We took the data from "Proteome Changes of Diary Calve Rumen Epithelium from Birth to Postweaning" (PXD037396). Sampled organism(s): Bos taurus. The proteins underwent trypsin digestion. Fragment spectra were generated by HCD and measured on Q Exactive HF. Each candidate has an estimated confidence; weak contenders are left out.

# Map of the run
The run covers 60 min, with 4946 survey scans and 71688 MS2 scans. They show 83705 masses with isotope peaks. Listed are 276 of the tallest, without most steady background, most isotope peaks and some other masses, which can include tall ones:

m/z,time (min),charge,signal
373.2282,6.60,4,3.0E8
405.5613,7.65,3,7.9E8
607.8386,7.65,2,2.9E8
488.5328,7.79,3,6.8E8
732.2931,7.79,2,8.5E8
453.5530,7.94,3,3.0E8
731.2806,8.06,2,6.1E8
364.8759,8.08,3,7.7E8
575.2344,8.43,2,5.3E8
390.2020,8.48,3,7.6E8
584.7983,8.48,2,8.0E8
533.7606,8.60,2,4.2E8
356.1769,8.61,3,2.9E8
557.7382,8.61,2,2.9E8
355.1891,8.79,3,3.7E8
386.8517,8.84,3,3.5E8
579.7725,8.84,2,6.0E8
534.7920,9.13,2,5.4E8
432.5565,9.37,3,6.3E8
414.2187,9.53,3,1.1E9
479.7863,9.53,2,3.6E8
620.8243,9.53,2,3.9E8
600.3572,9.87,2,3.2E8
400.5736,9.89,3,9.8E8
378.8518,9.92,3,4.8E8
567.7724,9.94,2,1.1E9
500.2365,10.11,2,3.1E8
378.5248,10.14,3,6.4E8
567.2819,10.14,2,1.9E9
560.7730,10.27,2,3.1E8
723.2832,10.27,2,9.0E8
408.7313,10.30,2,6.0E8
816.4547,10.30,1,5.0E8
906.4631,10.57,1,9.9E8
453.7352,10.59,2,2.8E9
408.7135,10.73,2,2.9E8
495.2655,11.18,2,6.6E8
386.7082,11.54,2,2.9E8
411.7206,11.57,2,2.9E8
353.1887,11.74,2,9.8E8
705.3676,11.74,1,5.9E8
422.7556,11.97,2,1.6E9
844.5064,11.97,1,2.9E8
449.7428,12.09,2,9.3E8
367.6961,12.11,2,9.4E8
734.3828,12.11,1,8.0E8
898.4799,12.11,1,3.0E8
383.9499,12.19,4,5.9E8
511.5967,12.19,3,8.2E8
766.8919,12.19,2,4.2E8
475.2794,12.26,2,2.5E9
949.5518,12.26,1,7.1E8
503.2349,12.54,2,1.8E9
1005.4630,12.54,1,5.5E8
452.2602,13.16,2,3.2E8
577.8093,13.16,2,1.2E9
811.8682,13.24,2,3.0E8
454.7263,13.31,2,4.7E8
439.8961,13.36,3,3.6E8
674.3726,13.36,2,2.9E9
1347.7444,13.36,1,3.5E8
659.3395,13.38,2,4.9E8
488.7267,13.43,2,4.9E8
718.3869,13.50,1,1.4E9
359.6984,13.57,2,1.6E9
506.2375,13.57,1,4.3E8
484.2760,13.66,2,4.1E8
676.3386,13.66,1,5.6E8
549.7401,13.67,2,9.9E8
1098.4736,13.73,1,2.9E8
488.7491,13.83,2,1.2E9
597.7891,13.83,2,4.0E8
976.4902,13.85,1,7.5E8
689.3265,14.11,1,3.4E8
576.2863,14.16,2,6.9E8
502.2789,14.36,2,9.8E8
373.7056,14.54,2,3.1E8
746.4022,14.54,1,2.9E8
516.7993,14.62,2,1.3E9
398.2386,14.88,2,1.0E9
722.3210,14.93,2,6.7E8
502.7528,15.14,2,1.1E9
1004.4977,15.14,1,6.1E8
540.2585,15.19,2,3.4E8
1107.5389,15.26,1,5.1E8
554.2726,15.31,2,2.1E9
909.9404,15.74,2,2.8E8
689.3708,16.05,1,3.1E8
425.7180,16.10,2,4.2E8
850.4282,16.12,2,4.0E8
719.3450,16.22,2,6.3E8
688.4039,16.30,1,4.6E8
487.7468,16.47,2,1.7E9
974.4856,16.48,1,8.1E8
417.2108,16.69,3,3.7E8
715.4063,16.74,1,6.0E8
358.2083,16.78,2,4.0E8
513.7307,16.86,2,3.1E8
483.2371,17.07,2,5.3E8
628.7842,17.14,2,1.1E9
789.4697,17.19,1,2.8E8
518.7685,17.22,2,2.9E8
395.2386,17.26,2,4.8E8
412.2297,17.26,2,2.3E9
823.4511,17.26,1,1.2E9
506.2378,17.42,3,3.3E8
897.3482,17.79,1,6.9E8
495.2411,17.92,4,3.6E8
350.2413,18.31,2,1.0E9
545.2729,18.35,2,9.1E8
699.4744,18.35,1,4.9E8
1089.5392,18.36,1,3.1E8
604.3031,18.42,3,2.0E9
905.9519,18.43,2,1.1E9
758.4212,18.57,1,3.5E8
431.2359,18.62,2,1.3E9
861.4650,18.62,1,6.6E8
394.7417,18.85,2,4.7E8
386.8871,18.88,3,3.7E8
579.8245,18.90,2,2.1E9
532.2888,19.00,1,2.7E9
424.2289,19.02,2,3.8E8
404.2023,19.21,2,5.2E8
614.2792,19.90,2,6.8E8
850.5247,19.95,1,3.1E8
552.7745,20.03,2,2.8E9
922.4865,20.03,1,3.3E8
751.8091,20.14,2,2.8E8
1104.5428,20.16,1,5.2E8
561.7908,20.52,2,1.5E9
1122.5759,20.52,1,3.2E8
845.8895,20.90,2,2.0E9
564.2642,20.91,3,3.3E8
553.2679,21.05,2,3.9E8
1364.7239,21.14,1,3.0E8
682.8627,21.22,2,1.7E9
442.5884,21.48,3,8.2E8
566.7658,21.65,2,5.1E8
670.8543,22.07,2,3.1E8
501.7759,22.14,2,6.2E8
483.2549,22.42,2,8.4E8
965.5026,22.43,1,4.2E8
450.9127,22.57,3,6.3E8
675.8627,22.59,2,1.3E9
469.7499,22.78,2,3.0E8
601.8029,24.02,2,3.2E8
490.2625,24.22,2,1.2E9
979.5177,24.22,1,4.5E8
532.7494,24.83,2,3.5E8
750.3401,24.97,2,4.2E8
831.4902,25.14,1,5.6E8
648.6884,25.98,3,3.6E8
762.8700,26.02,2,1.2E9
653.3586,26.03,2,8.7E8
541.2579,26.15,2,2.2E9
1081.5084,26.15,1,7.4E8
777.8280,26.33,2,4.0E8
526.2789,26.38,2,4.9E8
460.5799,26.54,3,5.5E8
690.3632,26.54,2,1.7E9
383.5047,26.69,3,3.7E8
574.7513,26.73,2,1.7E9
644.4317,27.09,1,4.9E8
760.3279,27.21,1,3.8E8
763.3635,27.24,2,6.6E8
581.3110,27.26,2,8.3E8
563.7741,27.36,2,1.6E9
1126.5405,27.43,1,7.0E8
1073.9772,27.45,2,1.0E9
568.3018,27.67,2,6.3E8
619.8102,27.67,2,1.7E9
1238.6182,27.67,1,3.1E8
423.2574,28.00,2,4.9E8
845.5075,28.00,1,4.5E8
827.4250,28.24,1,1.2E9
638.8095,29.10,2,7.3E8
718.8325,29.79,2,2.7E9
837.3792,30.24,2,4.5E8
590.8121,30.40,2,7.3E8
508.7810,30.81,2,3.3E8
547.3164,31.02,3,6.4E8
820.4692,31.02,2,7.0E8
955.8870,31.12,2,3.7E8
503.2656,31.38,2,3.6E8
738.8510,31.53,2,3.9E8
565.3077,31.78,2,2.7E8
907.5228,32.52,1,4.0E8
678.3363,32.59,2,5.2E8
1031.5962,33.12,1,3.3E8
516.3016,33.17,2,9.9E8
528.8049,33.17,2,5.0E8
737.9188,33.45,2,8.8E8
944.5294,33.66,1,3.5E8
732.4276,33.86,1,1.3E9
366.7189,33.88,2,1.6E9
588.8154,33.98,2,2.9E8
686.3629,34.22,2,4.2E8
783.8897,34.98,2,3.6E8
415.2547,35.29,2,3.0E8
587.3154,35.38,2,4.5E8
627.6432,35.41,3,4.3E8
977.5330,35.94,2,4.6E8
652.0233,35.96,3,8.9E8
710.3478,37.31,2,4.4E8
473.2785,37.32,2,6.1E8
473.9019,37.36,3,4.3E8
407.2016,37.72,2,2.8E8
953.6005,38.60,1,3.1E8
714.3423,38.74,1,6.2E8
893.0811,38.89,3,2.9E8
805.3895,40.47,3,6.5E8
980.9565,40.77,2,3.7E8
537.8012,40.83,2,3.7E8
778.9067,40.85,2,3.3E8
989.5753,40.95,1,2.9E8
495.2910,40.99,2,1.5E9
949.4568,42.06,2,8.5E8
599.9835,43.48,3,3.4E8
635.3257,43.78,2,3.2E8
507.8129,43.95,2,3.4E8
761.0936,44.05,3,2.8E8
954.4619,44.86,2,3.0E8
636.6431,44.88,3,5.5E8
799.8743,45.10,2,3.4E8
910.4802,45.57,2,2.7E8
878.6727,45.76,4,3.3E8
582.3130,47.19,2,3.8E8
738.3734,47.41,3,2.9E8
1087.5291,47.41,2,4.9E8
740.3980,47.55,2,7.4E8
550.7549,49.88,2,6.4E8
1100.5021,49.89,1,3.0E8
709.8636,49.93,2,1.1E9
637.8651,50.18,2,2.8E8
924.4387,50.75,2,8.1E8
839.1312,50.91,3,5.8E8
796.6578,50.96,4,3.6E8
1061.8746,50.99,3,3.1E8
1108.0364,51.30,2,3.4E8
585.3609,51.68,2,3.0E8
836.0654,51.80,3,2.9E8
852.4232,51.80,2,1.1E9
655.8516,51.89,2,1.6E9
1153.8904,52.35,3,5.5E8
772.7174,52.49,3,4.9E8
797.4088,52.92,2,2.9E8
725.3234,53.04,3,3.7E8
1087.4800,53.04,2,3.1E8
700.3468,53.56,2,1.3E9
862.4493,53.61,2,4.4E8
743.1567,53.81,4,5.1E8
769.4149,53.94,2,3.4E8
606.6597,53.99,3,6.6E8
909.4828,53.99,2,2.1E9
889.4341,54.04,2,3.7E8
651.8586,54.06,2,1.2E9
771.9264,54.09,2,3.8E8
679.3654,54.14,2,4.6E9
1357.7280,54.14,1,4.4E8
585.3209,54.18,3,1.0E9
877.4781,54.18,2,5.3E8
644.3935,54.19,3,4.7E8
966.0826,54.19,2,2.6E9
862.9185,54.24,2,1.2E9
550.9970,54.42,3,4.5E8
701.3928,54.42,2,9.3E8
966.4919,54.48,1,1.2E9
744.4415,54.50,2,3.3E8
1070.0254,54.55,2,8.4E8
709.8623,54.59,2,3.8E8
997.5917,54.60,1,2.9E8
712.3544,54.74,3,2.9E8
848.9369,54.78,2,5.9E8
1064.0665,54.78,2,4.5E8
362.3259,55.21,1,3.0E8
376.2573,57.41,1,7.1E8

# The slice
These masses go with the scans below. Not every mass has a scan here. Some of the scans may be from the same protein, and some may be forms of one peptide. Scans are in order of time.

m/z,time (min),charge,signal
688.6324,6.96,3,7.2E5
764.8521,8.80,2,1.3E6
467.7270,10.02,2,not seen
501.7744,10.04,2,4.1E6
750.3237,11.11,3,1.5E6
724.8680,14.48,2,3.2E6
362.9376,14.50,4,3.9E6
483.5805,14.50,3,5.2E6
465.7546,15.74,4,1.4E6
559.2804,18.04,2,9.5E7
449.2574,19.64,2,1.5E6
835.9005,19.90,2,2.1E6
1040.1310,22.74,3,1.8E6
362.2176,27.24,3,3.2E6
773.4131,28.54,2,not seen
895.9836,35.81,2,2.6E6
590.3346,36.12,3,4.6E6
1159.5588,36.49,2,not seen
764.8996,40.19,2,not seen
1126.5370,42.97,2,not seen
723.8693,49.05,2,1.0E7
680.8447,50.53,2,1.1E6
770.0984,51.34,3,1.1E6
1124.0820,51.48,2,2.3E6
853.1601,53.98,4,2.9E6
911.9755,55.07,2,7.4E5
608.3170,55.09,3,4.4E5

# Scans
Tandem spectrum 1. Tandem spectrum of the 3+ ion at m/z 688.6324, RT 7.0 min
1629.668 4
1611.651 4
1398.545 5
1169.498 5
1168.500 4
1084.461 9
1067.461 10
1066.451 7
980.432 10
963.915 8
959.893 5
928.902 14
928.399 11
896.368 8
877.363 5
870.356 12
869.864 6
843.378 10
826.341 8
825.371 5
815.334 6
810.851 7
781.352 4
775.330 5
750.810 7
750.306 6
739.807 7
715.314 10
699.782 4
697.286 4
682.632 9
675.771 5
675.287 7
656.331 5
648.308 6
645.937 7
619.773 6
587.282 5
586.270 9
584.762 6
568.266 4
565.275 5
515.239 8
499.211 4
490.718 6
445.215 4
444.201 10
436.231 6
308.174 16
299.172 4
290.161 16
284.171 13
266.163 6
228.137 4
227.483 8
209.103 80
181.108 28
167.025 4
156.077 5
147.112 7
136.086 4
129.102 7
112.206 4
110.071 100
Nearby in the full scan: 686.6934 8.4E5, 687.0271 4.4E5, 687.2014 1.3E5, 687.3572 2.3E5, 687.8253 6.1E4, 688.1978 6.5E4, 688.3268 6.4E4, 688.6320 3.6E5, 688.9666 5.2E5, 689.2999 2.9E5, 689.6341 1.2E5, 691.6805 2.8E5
Assignment: HAVQETDDTSHQEAAC(+57.02)HK
Estimated probability: 0.99
Peak annotations: 110.071 Imm-H, 129.102 y(1)-H2O, 147.112 y(1), 181.108 a(2), 209.103 b(2), 266.163 y(2)-H2O, 284.171 y(2), 290.161 b(3)-H2O, 299.172 int AVQ, 308.174 b(3), 436.231 b(4), 444.201 y(3), 490.718 y(8)^2+, 499.211 b(9)^2+, 515.239 y(4), 565.275 b(5), 584.762 y(10)^2+, 586.270 y(5), 648.308 b(6)-H2O, 675.287 b(12)^2+, 682.632 precursor-H2O^3+, 699.782 y(12)^2+, 715.314 y(6), 739.807 b(13)^2+, 750.306 y(13)^2+, 750.810 y(13)^2+ M+1, 775.330 b(14)^2+, 781.352 b(7), 810.851 b(15)^2+, 825.371 y(7)-H2O, 826.341 y(7)-NH3, 843.378 y(7), 869.864 y(15)-H2O^2+, 870.356 y(15)-NH3^2+, 896.368 b(8), 928.399 y(16)^2+, 928.902 y(16)^2+ M+1, 963.915 y(17)^2+, 980.432 y(8), 1066.451 b(10)-H2O, 1067.461 y(9), 1084.461 b(10), 1168.500 y(10), 1169.498 y(10) M+1, 1398.545 y(12), 1611.651 y(14)-NH3

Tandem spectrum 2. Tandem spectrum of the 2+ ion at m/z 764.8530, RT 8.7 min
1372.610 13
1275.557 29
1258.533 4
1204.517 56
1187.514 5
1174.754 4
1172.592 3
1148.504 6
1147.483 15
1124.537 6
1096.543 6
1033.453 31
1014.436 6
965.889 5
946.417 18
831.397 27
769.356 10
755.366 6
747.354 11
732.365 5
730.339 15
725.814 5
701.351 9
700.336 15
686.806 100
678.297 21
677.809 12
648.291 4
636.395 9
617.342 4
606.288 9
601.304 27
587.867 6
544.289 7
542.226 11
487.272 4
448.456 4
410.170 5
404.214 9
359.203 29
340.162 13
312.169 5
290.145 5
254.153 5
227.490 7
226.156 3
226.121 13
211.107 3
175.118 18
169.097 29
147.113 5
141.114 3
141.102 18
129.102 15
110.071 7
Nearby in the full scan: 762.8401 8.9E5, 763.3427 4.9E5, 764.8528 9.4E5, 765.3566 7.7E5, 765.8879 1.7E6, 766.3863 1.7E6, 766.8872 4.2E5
Assignment: GVPAGNSDTEGGQPSR
Estimated probability: 0.99
Peak annotations: 129.102 a(2), 141.102 int PA-CO, 169.097 int PA, 175.118 y(1), 226.156 a(3), 254.153 b(3), 340.162 int PAGN, 359.203 y(3), 544.289 y(5), 601.304 y(6), 677.809 y(14)-H2O^2+, 678.297 y(14)-NH3^2+, 686.806 y(14)^2+, 730.339 y(7), 831.397 y(8), 946.417 y(9), 1033.453 y(10), 1147.483 y(11), 1204.517 y(12), 1258.533 y(13)-NH3, 1275.557 y(13), 1372.610 y(14)

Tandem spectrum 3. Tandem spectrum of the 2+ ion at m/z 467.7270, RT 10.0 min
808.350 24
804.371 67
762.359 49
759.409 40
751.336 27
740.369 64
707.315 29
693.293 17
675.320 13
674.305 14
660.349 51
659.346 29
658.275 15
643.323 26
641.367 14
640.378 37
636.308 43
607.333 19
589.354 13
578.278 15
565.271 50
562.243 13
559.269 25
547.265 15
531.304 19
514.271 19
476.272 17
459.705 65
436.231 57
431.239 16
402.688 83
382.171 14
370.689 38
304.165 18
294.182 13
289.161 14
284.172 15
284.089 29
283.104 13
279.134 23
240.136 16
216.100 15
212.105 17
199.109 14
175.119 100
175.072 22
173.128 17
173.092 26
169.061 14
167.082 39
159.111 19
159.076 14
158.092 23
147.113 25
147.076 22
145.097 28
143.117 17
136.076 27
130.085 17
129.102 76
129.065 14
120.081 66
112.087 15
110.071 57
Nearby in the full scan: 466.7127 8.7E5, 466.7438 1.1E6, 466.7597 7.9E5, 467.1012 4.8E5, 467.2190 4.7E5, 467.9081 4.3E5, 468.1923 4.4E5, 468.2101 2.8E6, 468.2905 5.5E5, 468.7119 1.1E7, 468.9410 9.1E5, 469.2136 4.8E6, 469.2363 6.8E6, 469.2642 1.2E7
Assignment: TASLEEER
Estimated probability: 0.90
Peak annotations: 112.087 Imm-R-NH3, 145.097 a(2), 158.092 y(1)-NH3, 173.092 b(2), 175.119 y(1), 304.165 y(2), 562.243 y(4), 675.320 y(5), 762.359 y(6)
Another precursor seems to contribute: MPEM(+15.99)HFK (2+), giving 147.113 y(1), 294.182 y(2), 431.239 y(3), 578.278 y(4), 707.315 y(5), 804.371 y(6)

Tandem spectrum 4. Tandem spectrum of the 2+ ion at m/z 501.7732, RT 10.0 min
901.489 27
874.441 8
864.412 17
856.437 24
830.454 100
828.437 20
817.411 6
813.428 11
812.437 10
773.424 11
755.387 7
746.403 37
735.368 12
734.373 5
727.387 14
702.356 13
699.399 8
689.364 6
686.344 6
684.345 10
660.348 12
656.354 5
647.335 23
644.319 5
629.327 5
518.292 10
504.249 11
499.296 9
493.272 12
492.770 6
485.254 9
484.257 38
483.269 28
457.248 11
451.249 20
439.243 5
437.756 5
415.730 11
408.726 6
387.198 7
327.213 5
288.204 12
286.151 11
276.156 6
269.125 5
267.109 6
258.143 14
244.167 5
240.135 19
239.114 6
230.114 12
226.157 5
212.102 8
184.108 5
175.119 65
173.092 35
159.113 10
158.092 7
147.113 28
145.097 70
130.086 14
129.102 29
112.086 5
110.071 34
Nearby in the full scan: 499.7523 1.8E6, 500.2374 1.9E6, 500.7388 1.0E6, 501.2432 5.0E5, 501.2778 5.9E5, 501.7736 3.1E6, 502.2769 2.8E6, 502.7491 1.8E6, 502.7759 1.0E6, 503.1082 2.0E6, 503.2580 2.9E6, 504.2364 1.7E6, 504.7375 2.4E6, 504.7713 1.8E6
Assignment: TAGLRPMEK
Estimated probability: 0.99
Peak annotations: 112.086 Imm-R-NH3, 129.102 y(1)-H2O, 130.086 y(1)-NH3, 145.097 a(2), 147.113 y(1), 173.092 b(2), 212.102 b(3)-H2O, 230.114 b(3), 258.143 y(2)-H2O, 276.156 y(2), 327.213 int GLR, 415.730 y(7)^2+, 451.249 y(8)^2+, 492.770 precursor-H2O^2+, 499.296 b(5), 504.249 y(4), 660.348 y(5), 699.399 a(7), 727.387 b(7), 773.424 y(6), 812.437 y(7)-H2O, 813.428 y(7)-NH3, 828.437 a(8), 830.454 y(7), 856.437 b(8), 901.489 y(8)

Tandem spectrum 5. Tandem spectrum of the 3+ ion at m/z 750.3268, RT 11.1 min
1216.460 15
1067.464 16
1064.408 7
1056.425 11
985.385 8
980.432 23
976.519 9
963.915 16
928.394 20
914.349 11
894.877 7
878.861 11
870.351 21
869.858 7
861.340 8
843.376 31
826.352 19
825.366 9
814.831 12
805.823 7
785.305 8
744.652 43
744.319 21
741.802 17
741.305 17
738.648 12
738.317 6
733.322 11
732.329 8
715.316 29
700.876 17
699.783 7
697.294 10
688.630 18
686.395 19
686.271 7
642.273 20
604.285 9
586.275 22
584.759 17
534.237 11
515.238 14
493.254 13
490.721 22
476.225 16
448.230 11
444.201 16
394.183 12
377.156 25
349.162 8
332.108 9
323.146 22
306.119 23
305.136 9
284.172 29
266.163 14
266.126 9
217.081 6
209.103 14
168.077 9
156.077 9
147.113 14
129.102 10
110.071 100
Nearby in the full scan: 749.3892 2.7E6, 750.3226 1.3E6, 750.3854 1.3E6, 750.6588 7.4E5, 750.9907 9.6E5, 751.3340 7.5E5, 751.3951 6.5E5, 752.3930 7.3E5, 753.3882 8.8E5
Against scan 1, this peptide measures about 185.08 Da heavier. Recurring here: that scan's y(7), y(8), y(8)^2+, y(9), y(10)^2+, y(12)^2+, y(16)^2+ and y(17)^2+. Shifted by that mass: scan 1's b(2) to 394.183 (b(4) here), b(3) to 493.254 (b(5) here).
Assignment: QGHAVQETDDTSHQEAAC(+57.02)HK
Estimated probability: 0.99
Peak annotations: 110.071 Imm-H, 129.102 y(1)-H2O, 147.113 y(1), 168.077 b(2)-H2O, 209.103 int HA, 217.081 int TD, 266.126 int HQ, 284.172 y(2), 305.136 b(3)-H2O, 306.119 b(3)-NH3, 323.146 b(3), 332.108 int TDD, 377.156 b(4)-NH3, 394.183 b(4), 444.201 y(3), 476.225 b(5)-NH3, 490.721 y(8)^2+, 493.254 b(5), 515.238 y(4), 534.237 y(9)^2+, 584.759 y(10)^2+, 586.275 y(5), 604.285 b(6)-NH3, 642.273 y(11)^2+, 688.630 y(18)^3+, 699.783 y(12)^2+, 715.316 y(6), 733.322 b(7)-NH3, 741.305 y(13)-H2O^2+, 741.802 y(13)-NH3^2+, 744.319 precursor-H2O^3+, 744.652 precursor-NH3^3+, 805.823 y(14)-H2O^2+, 814.831 y(14)^2+, 825.366 y(7)-H2O, 826.352 y(7)-NH3, 843.376 y(7), 869.858 y(15)-H2O^2+, 870.351 y(15)-NH3^2+, 878.861 y(15)^2+, 894.877 b(17)-NH3^2+, 928.394 y(16)^2+, 963.915 y(17)^2+, 980.432 y(8), 1067.464 y(9)

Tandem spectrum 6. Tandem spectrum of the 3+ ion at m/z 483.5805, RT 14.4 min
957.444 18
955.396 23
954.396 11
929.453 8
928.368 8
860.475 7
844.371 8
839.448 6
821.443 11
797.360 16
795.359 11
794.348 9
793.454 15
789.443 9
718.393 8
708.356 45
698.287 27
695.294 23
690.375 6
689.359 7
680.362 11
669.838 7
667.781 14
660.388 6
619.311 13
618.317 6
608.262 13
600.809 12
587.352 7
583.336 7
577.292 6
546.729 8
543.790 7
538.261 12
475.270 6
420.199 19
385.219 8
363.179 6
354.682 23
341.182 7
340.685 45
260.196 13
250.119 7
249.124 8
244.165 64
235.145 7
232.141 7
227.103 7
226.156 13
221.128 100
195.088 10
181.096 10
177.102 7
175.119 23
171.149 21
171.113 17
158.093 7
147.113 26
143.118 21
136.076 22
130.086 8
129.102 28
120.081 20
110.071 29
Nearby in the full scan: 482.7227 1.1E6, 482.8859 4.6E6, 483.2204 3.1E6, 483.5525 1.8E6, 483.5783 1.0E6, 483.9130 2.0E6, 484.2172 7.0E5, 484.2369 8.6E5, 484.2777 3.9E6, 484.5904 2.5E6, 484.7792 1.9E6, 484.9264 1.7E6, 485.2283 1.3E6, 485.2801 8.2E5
Assignment: TFGGPEAAHSHLPK
Estimated probability: 0.99
Peak annotations: 110.071 Imm-H, 120.081 Imm-F, 129.102 y(1)-H2O, 130.086 y(1)-NH3, 147.113 y(1), 221.128 a(2), 226.156 y(2)-H2O, 244.165 y(2), 249.124 b(2), 543.790 y(10)^2+, 600.809 y(12)^2+, 718.393 y(6), 789.443 y(7), 860.475 y(8)
Another precursor seems to contribute: IGQGHC(+57.02)VSGMGMGR (3+), giving 171.113 b(2), 175.119 y(1), 232.141 y(2), 363.179 y(3), 608.262 y(6), 695.294 y(7), 954.396 y(9)

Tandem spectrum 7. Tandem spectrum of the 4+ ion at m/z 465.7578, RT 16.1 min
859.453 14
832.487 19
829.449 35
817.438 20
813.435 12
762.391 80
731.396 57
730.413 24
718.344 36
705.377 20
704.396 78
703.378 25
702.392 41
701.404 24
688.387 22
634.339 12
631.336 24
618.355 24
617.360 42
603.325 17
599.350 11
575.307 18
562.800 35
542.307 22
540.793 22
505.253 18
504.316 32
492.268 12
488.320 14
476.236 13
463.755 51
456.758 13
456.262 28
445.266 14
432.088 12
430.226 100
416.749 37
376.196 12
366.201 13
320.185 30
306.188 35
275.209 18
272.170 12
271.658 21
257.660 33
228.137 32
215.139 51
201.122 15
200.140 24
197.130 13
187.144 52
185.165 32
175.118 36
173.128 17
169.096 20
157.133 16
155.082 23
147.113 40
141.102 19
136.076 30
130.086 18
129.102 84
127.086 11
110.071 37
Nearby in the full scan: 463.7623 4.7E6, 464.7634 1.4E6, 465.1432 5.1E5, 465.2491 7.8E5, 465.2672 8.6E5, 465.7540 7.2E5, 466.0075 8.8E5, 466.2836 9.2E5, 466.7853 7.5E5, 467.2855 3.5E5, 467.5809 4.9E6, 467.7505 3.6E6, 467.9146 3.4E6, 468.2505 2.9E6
Assignment: PLHPPPPPPAQPPQHPR
Estimated probability: 0.99
Peak annotations: 110.071 Imm-H, 175.118 y(1), 271.658 b(5)^2+, 272.170 y(2), 320.185 b(6)^2+, 366.201 y(6)^2+, 430.226 y(7)^2+, 456.758 b(9)-H2O^2+, 492.268 b(10)-H2O^2+, 542.307 b(5), 562.800 y(10)^2+, 634.339 y(5), 731.396 y(6), 859.453 y(7)

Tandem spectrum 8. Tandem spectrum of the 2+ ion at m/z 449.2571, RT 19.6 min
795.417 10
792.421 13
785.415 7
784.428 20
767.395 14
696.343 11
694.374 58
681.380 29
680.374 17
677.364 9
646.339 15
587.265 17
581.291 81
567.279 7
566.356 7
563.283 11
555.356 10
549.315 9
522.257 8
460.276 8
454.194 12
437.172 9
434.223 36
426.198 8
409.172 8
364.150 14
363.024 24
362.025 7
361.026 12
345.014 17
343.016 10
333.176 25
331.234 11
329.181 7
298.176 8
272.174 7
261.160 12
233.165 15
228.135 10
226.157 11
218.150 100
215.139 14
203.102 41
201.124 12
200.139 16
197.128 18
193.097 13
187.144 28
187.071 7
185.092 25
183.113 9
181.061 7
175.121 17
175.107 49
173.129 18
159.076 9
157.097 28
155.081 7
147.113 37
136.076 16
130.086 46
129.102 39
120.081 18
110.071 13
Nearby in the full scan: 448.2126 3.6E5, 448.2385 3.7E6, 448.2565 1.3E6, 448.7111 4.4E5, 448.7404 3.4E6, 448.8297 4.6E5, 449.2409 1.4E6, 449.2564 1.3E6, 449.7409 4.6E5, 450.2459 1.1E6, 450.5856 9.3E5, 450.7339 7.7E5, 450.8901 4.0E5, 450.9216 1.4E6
Assignment: LNN(-17.03)ELLAK
Estimated probability: 0.70
Peak annotations: 129.102 y(1)-H2O, 130.086 y(1)-NH3, 147.113 y(1), 200.139 a(2), 201.124 y(2)-NH3, 218.150 y(2), 228.135 b(2), 331.234 y(3), 426.198 a(4), 437.172 b(4)-NH3, 454.194 b(4), 555.356 y(5)-H2O, 567.279 b(5), 767.395 y(7)-NH3, 784.428 y(7)

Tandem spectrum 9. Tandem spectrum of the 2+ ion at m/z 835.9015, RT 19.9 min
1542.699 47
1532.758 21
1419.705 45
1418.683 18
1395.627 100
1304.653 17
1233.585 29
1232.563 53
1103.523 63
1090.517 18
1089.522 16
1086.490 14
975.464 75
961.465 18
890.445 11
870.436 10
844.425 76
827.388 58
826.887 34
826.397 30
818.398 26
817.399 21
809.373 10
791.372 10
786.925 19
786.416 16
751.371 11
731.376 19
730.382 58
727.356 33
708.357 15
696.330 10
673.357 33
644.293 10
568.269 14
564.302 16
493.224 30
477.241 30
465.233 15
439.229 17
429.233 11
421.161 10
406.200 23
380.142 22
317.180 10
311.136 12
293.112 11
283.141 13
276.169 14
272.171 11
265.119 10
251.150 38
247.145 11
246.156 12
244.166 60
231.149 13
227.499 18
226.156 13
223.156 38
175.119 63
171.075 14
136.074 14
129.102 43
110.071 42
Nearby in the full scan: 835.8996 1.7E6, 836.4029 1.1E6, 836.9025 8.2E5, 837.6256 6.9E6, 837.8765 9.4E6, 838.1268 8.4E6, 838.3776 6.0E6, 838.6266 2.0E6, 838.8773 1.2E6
Assignment: KFYEQMNGPVAGSSR
Estimated probability: 0.99
Peak annotations: 136.074 Imm-Y, 175.119 y(1), 265.119 int YE-CO, 276.169 b(2), 283.141 int FY-CO, 293.112 int YE, 311.136 int FY, 406.200 y(4), 439.229 b(3), 477.241 y(5), 568.269 b(4), 673.357 y(7), 696.330 b(5), 730.382 y(8), 809.373 b(6)-H2O, 826.887 precursor-H2O^2+, 827.388 precursor-H2O^2+ M+1, 844.425 y(9), 975.464 y(10), 1086.490 y(11)-NH3, 1103.523 y(11), 1232.563 y(12), 1395.627 y(13), 1542.699 y(14)

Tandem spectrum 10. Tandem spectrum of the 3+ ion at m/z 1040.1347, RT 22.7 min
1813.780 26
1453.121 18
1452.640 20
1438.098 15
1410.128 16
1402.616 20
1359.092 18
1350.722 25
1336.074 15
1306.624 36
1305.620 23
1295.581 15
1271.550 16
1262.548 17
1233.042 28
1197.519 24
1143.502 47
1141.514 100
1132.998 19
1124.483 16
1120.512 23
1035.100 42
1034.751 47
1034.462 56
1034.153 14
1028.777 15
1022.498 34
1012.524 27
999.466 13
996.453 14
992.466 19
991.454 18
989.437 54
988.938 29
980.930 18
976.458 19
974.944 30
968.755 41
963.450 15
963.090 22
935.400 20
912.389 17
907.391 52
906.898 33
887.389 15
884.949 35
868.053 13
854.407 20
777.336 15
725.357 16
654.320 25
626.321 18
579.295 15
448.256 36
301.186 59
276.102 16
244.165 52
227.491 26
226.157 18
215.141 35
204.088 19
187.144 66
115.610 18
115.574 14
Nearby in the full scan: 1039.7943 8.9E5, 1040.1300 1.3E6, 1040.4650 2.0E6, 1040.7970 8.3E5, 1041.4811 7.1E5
Assignment: TLTSGGHAEHEGKPYC(+57.02)N(+0.98)HPC(+57.02)YAAMFGPK
Estimated probability: 0.85
Peak annotations: 187.144 a(2), 215.141 b(2), 226.157 y(2)-H2O, 244.165 y(2), 301.186 y(3), 448.256 y(4), 579.295 y(5), 654.320 b(7), 725.357 b(8), 777.336 y(13)^2+, 854.407 b(9), 907.391 y(15)^2+, 912.389 b(17)-NH3^2+, 968.755 y(26)^3+, 980.930 b(18)-NH3^2+, 989.437 b(18)^2+, 991.454 b(10), 992.466 b(10) M+1, 1034.462 precursor-NH3^3+, 1120.512 b(11), 1124.483 y(10)-NH3, 1132.998 y(19)^2+, 1141.514 y(10), 1197.519 y(20)^2+, 1233.042 y(21)^2+, 1305.620 b(13), 1306.624 b(13) M+1, 1336.074 b(24)^2+, 1438.098 b(26)^2+, 1452.640 y(26)^2+, 1813.780 y(15)

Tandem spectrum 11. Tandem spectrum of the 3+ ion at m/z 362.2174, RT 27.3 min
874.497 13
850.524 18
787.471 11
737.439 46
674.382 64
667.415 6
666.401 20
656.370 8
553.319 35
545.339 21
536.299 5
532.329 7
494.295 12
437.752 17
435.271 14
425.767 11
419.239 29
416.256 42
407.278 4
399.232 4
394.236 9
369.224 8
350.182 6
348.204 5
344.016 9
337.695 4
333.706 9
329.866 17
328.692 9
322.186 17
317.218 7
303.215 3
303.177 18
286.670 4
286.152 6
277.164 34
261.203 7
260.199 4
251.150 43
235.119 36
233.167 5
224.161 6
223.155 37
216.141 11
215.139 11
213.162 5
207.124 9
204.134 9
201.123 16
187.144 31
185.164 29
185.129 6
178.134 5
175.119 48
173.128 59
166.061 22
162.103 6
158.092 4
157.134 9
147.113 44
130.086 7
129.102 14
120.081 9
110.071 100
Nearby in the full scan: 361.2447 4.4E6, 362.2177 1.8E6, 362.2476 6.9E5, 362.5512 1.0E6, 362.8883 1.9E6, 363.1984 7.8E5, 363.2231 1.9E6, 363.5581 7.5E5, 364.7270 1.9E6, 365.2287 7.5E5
Assignment: PHLAIHLQR
Estimated probability: 0.99
Peak annotations: 110.071 Imm-H, 157.134 int LA-CO, 158.092 y(1)-NH3, 175.119 y(1), 185.129 int LA, 207.124 a(2), 223.155 int HL-CO, 235.119 b(2), 251.150 int HL, 277.164 y(4)^2+, 286.152 y(2)-NH3, 303.177 y(2), 322.186 int HLA, 329.866 y(8)^3+, 333.706 y(5)^2+, 348.204 b(3), 369.224 y(6)^2+, 399.232 y(3)-NH3, 416.256 y(3), 419.239 b(4), 425.767 y(7)^2+, 435.271 int HLAI, 494.295 y(8)^2+, 532.329 b(5), 536.299 y(4)-NH3, 553.319 y(4), 666.401 y(5), 737.439 y(6), 850.524 y(7)

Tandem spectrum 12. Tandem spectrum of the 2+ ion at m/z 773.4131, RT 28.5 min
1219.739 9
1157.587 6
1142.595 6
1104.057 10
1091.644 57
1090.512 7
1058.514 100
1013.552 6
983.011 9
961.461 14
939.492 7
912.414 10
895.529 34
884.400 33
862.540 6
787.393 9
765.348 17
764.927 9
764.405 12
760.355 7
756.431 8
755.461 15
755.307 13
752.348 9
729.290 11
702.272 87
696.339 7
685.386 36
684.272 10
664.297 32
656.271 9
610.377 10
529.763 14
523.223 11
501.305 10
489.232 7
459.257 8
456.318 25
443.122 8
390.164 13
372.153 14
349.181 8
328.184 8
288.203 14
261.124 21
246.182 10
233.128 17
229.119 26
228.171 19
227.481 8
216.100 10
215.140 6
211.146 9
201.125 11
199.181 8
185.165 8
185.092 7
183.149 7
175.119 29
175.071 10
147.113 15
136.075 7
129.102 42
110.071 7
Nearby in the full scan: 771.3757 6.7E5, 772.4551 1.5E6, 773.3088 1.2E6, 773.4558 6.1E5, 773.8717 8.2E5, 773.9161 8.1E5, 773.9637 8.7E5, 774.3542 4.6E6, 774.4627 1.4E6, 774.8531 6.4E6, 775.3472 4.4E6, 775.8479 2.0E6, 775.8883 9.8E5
Assignment: QFKEEGEEIPIVK
Estimated probability: 0.90
Peak annotations: 129.102 y(1)-H2O, 147.113 y(1), 228.171 y(2)-H2O, 246.182 y(2), 456.318 y(4), 764.405 precursor-H2O^2+, 1013.552 y(9), 1090.512 b(9), 1142.595 y(10)

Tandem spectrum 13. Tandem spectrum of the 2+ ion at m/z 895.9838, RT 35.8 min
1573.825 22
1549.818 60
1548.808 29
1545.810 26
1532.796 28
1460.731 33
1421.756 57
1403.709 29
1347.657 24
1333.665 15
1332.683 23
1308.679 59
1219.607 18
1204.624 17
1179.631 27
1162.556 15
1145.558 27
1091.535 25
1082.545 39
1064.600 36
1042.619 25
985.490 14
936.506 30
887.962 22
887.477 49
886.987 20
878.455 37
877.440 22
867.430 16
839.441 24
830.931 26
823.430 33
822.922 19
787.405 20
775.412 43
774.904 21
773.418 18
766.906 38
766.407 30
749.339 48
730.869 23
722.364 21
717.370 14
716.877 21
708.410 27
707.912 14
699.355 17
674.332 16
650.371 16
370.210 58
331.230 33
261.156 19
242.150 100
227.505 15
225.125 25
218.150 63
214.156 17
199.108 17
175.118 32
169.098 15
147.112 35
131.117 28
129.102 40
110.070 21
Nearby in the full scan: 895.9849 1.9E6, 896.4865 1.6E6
Assignment: LQQLEDKLNNELLAK + a sodium ion in place of a proton (+21.982 Da) (site open)
Estimated probability: 0.90
Peak annotations: 129.102 y(1)-H2O, 147.112 y(1), 214.156 a(2), 218.150 y(2), 225.125 b(2)-NH3, 242.150 b(2), 331.230 y(3), 370.210 b(3), 674.332 b(11)^2+, 722.364 b(12)-NH3^2+, 730.869 b(12)^2+, 749.339 b(6), 766.407 y(13)-H2O^2+, 766.906 y(13)-NH3^2+, 775.412 y(13)^2+, 787.405 b(13)^2+, 822.922 b(14)^2+, 823.430 b(14)^2+ M+1, 830.931 y(14)-NH3^2+, 839.441 y(14)^2+, 877.440 b(7), 886.987 precursor-H2O^2+, 887.477 precursor-NH3^2+, 1042.619 y(9), 1308.679 y(11), 1347.657 b(11), 1421.756 y(12), 1460.731 b(12), 1532.796 y(13)-NH3, 1549.818 y(13), 1573.825 b(13)

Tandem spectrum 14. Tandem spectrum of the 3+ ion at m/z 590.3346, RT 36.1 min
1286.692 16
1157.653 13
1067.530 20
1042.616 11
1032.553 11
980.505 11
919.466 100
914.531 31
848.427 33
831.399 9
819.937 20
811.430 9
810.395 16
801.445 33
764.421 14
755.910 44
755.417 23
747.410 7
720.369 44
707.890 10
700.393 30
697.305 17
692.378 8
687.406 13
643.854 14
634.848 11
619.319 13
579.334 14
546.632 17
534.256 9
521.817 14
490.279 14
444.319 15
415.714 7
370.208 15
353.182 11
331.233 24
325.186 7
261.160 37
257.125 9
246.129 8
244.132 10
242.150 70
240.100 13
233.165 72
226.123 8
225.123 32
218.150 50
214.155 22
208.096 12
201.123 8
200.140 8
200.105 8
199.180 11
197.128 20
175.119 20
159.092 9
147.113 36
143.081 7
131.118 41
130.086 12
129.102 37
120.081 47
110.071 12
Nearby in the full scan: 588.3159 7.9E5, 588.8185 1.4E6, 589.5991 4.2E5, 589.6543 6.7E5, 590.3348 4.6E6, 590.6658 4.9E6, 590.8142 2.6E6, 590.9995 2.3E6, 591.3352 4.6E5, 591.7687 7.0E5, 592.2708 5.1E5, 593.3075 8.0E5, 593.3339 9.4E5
Compared with scan 13, this peptide measures about 21.97 Da lighter. Shared peaks include scan 13's b(2), b(3), y(1), y(2), y(3) and y(9). Moved by the same mass, divided by the ion's charge: that scan's y(11) to 1286.692, y(13)^2+ to 764.421.
Assignment: LQQLEDKLNNELLAK
Estimated probability: 0.99
Peak annotations: 129.102 y(1)-H2O, 130.086 y(1)-NH3, 147.113 y(1), 200.140 y(2)-H2O, 201.123 y(2)-NH3, 214.155 a(2), 218.150 y(2), 225.123 b(2)-NH3, 242.150 b(2), 257.125 int QQ, 331.233 y(3), 353.182 b(3)-NH3, 370.208 b(3), 444.319 y(4), 521.817 y(9)^2+, 579.334 y(10)^2+, 634.848 y(11)-H2O^2+, 643.854 y(11)^2+, 687.406 y(6), 700.393 y(12)^2+, 755.417 y(13)-H2O^2+, 755.910 y(13)-NH3^2+, 764.421 y(13)^2+, 801.445 y(7), 819.937 y(14)-NH3^2+, 914.531 y(8), 1042.616 y(9), 1157.653 y(10), 1286.692 y(11)

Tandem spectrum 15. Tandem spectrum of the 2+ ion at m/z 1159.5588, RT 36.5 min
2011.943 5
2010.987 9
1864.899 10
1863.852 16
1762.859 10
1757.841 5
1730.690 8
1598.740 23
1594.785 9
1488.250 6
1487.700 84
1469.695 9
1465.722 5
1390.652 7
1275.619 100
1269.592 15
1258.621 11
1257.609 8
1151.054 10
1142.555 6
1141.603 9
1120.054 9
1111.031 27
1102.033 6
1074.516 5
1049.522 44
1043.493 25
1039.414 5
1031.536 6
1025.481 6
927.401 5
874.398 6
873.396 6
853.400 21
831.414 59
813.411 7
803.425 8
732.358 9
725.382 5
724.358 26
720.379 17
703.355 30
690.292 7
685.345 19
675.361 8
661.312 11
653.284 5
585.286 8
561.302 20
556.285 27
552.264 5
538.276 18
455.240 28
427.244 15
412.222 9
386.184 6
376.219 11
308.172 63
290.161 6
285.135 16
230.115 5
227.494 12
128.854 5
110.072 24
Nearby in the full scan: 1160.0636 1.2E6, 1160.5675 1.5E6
Assignment: VAHFTFQPDPEPVEYGQTQK
Estimated probability: 0.99
Peak annotations: 110.072 Imm-H, 230.115 int QT, 285.135 int HF, 290.161 b(3)-H2O, 308.172 b(3), 376.219 y(3), 386.184 int HFT, 427.244 a(4), 455.240 b(4), 538.276 b(5)-H2O, 552.264 int PEPVE, 556.285 b(5), 561.302 y(5), 675.361 a(6), 685.345 b(6)-H2O, 703.355 b(6), 724.358 y(6), 813.411 b(7)-H2O, 831.414 b(7), 853.400 y(7), 873.396 y(15)-NH3^2+, 1025.481 b(9)-H2O, 1043.493 b(9), 1049.522 y(9), 1074.516 y(18)^2+, 1151.054 precursor-NH3^2+, 1257.609 y(11)-H2O, 1258.621 y(11)-H2O M+1, 1269.592 b(11), 1275.619 y(11), 1390.652 y(12), 1465.722 b(13), 1469.695 y(13)-H2O, 1487.700 y(13), 1598.740 y(14)-NH3, 1757.841 b(15), 1762.859 y(15), 1863.852 y(16)

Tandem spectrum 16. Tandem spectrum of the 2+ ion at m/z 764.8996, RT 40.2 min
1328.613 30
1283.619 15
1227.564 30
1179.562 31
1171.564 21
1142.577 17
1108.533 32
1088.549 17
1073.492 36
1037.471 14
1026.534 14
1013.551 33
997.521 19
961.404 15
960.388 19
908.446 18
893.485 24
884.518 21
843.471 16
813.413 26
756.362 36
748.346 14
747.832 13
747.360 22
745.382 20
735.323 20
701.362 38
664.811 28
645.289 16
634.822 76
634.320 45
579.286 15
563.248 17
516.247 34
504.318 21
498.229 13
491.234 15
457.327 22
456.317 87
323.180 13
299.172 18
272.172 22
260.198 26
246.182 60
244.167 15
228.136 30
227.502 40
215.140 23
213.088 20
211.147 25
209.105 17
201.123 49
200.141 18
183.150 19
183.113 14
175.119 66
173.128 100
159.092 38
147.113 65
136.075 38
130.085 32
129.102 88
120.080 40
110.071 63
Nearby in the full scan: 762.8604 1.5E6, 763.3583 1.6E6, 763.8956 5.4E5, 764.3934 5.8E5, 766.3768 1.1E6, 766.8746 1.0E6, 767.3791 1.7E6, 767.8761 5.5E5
Compared with scan 12, this peptide measures about 17.03 Da lighter. Shared peaks include that scan's y(1), y(2), y(4), y(9) and y(10). Shifted by that mass: that scan's b(9) to 1073.492.
Assignment: (-17.03)-QFKEEGEEIPIVK
Estimated probability: 0.99
Peak annotations: 120.080 Imm-F, 129.102 y(1)-H2O, 130.085 y(1)-NH3, 147.113 y(1), 246.182 y(2), 456.317 y(4), 498.229 b(4)-H2O, 516.247 b(4), 645.289 b(5), 884.518 y(8), 960.388 b(8), 1013.551 y(9), 1073.492 b(9), 1142.577 y(10), 1283.619 b(11)

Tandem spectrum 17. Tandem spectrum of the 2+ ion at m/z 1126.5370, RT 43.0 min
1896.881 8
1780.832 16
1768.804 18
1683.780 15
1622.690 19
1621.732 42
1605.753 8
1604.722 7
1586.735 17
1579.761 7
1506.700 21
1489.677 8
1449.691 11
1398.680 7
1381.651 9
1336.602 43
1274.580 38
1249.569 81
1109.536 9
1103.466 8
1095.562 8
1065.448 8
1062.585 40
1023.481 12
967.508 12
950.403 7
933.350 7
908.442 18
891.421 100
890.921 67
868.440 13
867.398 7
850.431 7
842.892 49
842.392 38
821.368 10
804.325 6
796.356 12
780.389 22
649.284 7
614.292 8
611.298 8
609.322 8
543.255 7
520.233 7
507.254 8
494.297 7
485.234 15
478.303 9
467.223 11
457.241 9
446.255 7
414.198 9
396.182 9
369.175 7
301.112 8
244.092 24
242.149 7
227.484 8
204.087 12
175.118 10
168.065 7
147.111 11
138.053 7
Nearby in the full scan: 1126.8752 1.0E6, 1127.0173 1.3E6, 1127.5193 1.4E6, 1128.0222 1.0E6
Assignment: GDALGAFNGLSPEDQGNYEAVK
Estimated probability: 0.90
Peak annotations: 147.111 y(1), 242.149 int ALG, 244.092 b(3), 301.112 int DQG, 396.182 b(5)-H2O, 414.198 b(5), 446.255 y(4), 457.241 a(6), 467.223 b(6)-H2O, 485.234 b(6), 609.322 y(5), 614.292 b(7)-H2O, 780.389 y(7), 891.421 y(8)-NH3, 908.442 y(8), 1023.481 y(9), 1249.569 y(11), 1336.602 y(12), 1449.691 y(13), 1489.677 y(14)-NH3, 1506.700 y(14)

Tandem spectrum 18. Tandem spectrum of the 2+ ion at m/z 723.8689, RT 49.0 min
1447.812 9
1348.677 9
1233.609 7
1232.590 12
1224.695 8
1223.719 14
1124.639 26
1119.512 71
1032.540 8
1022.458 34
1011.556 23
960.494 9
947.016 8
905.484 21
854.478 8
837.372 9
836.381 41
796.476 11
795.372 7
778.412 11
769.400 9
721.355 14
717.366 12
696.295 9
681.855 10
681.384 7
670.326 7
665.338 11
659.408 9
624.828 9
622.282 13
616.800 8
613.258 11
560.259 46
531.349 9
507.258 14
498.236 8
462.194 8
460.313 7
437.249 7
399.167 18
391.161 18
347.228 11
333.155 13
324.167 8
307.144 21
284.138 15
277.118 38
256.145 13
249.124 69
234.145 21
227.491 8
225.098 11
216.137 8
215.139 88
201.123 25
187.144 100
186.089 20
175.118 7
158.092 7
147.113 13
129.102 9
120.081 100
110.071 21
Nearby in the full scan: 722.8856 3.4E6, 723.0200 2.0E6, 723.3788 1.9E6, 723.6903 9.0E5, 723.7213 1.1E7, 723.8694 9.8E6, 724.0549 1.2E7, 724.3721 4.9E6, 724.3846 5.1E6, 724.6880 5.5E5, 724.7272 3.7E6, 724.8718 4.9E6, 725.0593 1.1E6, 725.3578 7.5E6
Assignment: TILPWDVDTVC(+57.02)K
Estimated probability: 0.99
Peak annotations: 129.102 y(1)-H2O, 147.113 y(1), 187.144 a(2), 215.139 b(2), 307.144 y(2), 399.167 int PWD, 498.236 int PWDV, 507.258 y(4), 560.259 y(9)^2+, 613.258 int PWDVD, 616.800 y(10)^2+, 622.282 y(5), 721.355 y(6), 836.381 y(7), 1022.458 y(8), 1119.512 y(9), 1232.590 y(10)

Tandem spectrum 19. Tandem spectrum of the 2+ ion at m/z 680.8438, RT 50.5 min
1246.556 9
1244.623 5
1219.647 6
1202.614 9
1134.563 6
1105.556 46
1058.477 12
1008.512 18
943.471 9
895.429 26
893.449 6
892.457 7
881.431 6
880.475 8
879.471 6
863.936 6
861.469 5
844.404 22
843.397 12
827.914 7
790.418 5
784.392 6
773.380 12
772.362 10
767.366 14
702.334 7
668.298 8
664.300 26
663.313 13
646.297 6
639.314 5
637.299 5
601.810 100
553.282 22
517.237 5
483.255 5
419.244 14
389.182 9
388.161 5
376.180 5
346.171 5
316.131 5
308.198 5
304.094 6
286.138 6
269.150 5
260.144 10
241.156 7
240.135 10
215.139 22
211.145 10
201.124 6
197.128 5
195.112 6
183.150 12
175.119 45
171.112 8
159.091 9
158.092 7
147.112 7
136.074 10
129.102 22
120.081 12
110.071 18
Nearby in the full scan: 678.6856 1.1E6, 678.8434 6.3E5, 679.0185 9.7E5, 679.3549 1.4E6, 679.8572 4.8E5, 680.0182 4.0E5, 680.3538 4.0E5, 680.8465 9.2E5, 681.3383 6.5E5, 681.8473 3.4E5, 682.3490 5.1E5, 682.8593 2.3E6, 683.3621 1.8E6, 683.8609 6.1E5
Assignment: GTPPLQVC(+57.02)WFR
Estimated probability: 0.99
Peak annotations: 120.081 Imm-F, 158.092 y(1)-NH3, 159.091 Imm-W, 175.119 y(1), 183.150 int PL-CO, 195.112 int PP, 211.145 int PL, 308.198 int PPL, 553.282 y(8)^2+, 601.810 y(9)^2+, 668.298 y(4), 767.366 y(5), 895.429 y(6), 1008.512 y(7), 1105.556 y(8), 1202.614 y(9)

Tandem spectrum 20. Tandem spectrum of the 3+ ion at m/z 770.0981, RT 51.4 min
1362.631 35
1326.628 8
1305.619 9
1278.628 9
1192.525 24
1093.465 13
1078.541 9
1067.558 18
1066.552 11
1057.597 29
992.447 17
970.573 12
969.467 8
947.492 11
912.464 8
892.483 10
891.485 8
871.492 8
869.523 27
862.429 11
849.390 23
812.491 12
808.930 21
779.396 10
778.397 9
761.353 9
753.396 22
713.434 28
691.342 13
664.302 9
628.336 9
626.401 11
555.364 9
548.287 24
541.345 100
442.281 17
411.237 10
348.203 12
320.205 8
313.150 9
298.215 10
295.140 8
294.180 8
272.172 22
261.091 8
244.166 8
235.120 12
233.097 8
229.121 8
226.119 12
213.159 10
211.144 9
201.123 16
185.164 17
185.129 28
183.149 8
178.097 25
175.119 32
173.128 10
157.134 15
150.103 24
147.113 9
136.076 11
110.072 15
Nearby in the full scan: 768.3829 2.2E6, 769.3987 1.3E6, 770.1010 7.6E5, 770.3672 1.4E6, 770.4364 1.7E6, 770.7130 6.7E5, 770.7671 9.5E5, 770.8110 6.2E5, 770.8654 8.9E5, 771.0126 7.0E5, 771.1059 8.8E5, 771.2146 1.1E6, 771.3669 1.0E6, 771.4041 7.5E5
Assignment: ALLPSQPATATTVSTGVSALGLPR
Estimated probability: 0.99
Peak annotations: 157.134 a(2), 175.119 y(1), 185.129 b(2), 272.172 y(2), 295.140 int PSQ-H2O, 298.215 b(3), 313.150 int PSQ, 442.281 y(4), 555.364 y(5), 626.401 y(6), 713.434 y(7), 812.491 y(8), 869.523 y(9), 970.573 y(10), 1057.597 y(11)

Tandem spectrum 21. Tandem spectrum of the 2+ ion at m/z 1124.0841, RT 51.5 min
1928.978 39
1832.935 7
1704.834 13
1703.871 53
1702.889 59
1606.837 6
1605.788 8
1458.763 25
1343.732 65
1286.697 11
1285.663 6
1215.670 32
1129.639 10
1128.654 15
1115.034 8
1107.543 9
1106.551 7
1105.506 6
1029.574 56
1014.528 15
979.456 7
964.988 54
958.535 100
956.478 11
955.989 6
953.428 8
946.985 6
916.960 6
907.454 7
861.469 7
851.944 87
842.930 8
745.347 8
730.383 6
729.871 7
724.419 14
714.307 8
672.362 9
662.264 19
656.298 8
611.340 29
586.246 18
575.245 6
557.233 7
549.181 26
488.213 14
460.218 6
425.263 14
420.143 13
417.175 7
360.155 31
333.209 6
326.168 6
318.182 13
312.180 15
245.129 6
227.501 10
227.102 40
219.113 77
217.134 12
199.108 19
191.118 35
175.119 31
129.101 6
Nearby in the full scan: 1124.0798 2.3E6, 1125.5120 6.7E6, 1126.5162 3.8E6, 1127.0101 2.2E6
Assignment: AFVPEPFDGASVAPHLWLHR with an M+1 precursor
Estimated probability: 0.99
Peak annotations: 175.119 y(1), 191.118 a(2), 199.108 int PE-CO, 217.134 int PF-CO, 219.113 b(2), 227.102 int PE, 245.129 int PF, 312.180 y(2), 318.182 b(3), 326.168 int VPE, 360.155 int PFD, 417.175 int PFDG, 425.263 y(3), 488.213 int PFDGA, 575.245 int PFDGAS, 586.246 int PEPFD, 611.340 y(4), 672.362 y(12)^2+, 724.419 y(5), 729.871 y(13)^2+, 842.930 y(15)-H2O^2+, 851.944 y(15)^2+, 861.469 y(6), 907.454 y(16)-H2O^2+, 955.989 y(17)-H2O^2+, 956.478 y(17)-NH3^2+, 958.535 y(7), 964.988 y(17)^2+, 1014.528 y(18)^2+, 1029.574 y(8), 1128.654 y(9), 1215.670 y(10), 1286.697 y(11), 1343.732 y(12), 1458.763 y(13), 1702.889 y(15), 1928.978 y(17)

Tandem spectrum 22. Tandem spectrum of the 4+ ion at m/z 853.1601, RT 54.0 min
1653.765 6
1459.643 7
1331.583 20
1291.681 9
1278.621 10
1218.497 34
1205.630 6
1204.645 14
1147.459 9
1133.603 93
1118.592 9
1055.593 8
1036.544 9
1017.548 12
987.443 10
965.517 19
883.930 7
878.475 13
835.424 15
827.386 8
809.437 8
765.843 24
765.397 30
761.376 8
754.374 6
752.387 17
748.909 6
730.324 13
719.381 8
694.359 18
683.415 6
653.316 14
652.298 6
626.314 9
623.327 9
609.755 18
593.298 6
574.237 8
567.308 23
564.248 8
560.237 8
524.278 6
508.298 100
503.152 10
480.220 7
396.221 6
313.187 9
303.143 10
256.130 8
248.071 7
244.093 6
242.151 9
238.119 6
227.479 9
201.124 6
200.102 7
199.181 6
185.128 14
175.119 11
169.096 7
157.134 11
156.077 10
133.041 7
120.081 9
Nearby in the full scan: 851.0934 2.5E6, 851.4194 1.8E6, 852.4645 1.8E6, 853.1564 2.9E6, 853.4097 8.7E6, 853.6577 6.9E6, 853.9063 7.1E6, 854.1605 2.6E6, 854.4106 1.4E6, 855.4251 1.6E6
Assignment: LDNLHSC(+57.02)FC(+57.02)ALQALIDSC(+57.02)SAPASLAADPHVR
Estimated probability: 0.99
Peak annotations: 120.081 Imm-F, 133.041 Imm-C(cam), 157.134 int AL-CO, 169.096 int AP, 175.119 y(1), 185.128 int AL, 200.102 int QA, 201.124 a(2), 238.119 int SAP-H2O, 242.151 int LQ, 248.071 int SC(+57.02), 256.130 int SAP, 313.187 int ALQ, 480.220 int DNLH, 508.298 y(4), 567.308 y(11)^2+, 574.237 b(9)^2+, 593.298 b(5), 609.755 b(10)^2+, 623.327 y(5), 694.359 y(6), 730.324 b(12)^2+, 765.397 y(7), 765.843 b(13)^2+, 827.386 y(16)^2+, 878.475 y(8), 883.930 y(17)^2+, 965.517 y(9), 987.443 b(8), 1036.544 y(10), 1133.603 y(11), 1147.459 b(9), 1204.645 y(12), 1218.497 b(10), 1291.681 y(13), 1331.583 b(11), 1459.643 b(12), 1653.765 y(16)

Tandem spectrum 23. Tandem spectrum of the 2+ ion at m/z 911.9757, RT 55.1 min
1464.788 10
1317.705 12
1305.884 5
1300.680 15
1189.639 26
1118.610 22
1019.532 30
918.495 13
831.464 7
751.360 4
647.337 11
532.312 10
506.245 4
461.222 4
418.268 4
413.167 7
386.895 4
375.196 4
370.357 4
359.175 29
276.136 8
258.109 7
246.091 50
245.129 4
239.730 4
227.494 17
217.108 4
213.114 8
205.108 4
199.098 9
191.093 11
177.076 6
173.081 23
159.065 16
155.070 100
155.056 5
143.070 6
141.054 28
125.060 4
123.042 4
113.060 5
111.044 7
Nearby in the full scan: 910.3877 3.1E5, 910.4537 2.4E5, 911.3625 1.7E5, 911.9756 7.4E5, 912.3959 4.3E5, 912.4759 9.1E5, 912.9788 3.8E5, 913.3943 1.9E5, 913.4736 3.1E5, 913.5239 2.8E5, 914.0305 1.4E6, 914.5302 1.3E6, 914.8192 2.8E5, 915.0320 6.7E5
Assignment: MNLFQAVTSALDNSLAK
Estimated probability: 0.99
Peak annotations: 246.091 b(2), 276.136 int FQ, 359.175 b(3), 418.268 y(4), 506.245 b(4), 532.312 y(5), 647.337 y(6), 831.464 y(8), 918.495 y(9), 1019.532 y(10), 1118.610 y(11), 1189.639 y(12), 1300.680 y(13)-NH3, 1317.705 y(13), 1464.788 y(14)

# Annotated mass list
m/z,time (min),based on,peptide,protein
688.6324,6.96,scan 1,HAVQETDDTSHQEAAC(+57.02)HK,SERPINA1
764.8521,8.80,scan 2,GVPAGNSDTEGGQPSR,ACIN1
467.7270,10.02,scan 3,TASLEEER,ACIN1
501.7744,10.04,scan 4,TAGLRPMEK,NMT1
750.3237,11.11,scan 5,QGHAVQETDDTSHQEAAC(+57.02)HK,SERPINA1
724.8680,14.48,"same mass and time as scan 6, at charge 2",TFGGPEAAHSHLPK,Retroviral-like aspartic protease 1 (A6QP17)
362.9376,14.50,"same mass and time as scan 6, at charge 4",TFGGPEAAHSHLPK,Retroviral-like aspartic protease 1 (A6QP17)
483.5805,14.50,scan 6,TFGGPEAAHSHLPK,Retroviral-like aspartic protease 1 (A6QP17)
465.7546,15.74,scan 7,PLHPPPPPPAQPPQHPR,ACIN1
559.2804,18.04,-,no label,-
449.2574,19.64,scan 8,LNN(-17.03)ELLAK (uncertain),"SERPINA1, if the peptide is right"
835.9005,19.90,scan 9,KFYEQMNGPVAGSSR,EEF1D
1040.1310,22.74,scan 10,TLTSGGHAEHEGKPYC(+57.02)N(+0.98)HPC(+57.02)YAAMFGPK,CRIP1
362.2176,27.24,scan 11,PHLAIHLQR,DNPEP
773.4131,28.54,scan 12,QFKEEGEEIPIVK,ACIN1
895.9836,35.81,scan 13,LQQLEDKLNNELLAK with a sodium ion in place of a proton (+21.982 Da); the site is not settled,SERPINA1
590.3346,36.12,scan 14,LQQLEDKLNNELLAK,SERPINA1
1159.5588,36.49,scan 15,VAHFTFQPDPEPVEYGQTQK,BCKDHB
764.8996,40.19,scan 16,(-17.03)-QFKEEGEEIPIVK,ACIN1
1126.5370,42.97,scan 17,GDALGAFNGLSPEDQGNYEAVK,Retroviral-like aspartic protease 1 (A6QP17)
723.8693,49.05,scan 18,TILPWDVDTVC(+57.02)K,BCKDHB
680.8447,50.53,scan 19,GTPPLQVC(+57.02)WFR,PALLD
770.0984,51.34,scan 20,ALLPSQPATATTVSTGVSALGLPR,PALLD
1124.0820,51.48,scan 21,AFVPEPFDGASVAPHLWLHR with an M+1 precursor,Retroviral-like aspartic protease 1 (A6QP17)
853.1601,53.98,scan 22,LDNLHSC(+57.02)FC(+57.02)ALQALIDSC(+57.02)SAPASLAADPHVR,DNPEP
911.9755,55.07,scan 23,MNLFQAVTSALDNSLAK,BCKDHB
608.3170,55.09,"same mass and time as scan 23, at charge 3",MNLFQAVTSALDNSLAK,BCKDHB

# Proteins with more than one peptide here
- Scans 1, 5, 13 and 14: 3 peptides of Alpha-1-antiproteinase (SERPINA1, P34955). These scans cover residues 28-47 and 282-296 of its 416 residues. Scan 8 may belong here too.
- Scans 2, 3, 7, 12 and 16: 4 peptides of Apoptotic chromatin condensation inducer 1 (ACIN1, A0ABI0NNR2). These scans cover residues 303-315, 364-371, 825-840 and 1109-1125 of its 1334 residues.
- Scans 6, 17 and 21: 3 peptides of Retroviral-like aspartic protease 1 (A6QP17). These scans cover residues 70-89, 114-135 and 141-154 of its 313 residues.
- Scans 11 and 22: 2 peptides of Aspartyl aminopeptidase (DNPEP, Q2HJH1). These scans cover residues 161-169 and 259-289 of its 471 residues.
- Scans 15, 18 and 23: 3 peptides of 2-oxoisovalerate dehydrogenase subunit beta, mitochondrial (BCKDHB, P21839). These scans cover residues 51-87 and 306-317 of its 392 residues.
- Scans 19 and 20: 2 peptides of Palladin, cytoskeletal associated protein (PALLD, A0A3Q1MYK9). These scans cover residues 487-497 and 806-829 of its 1302 residues.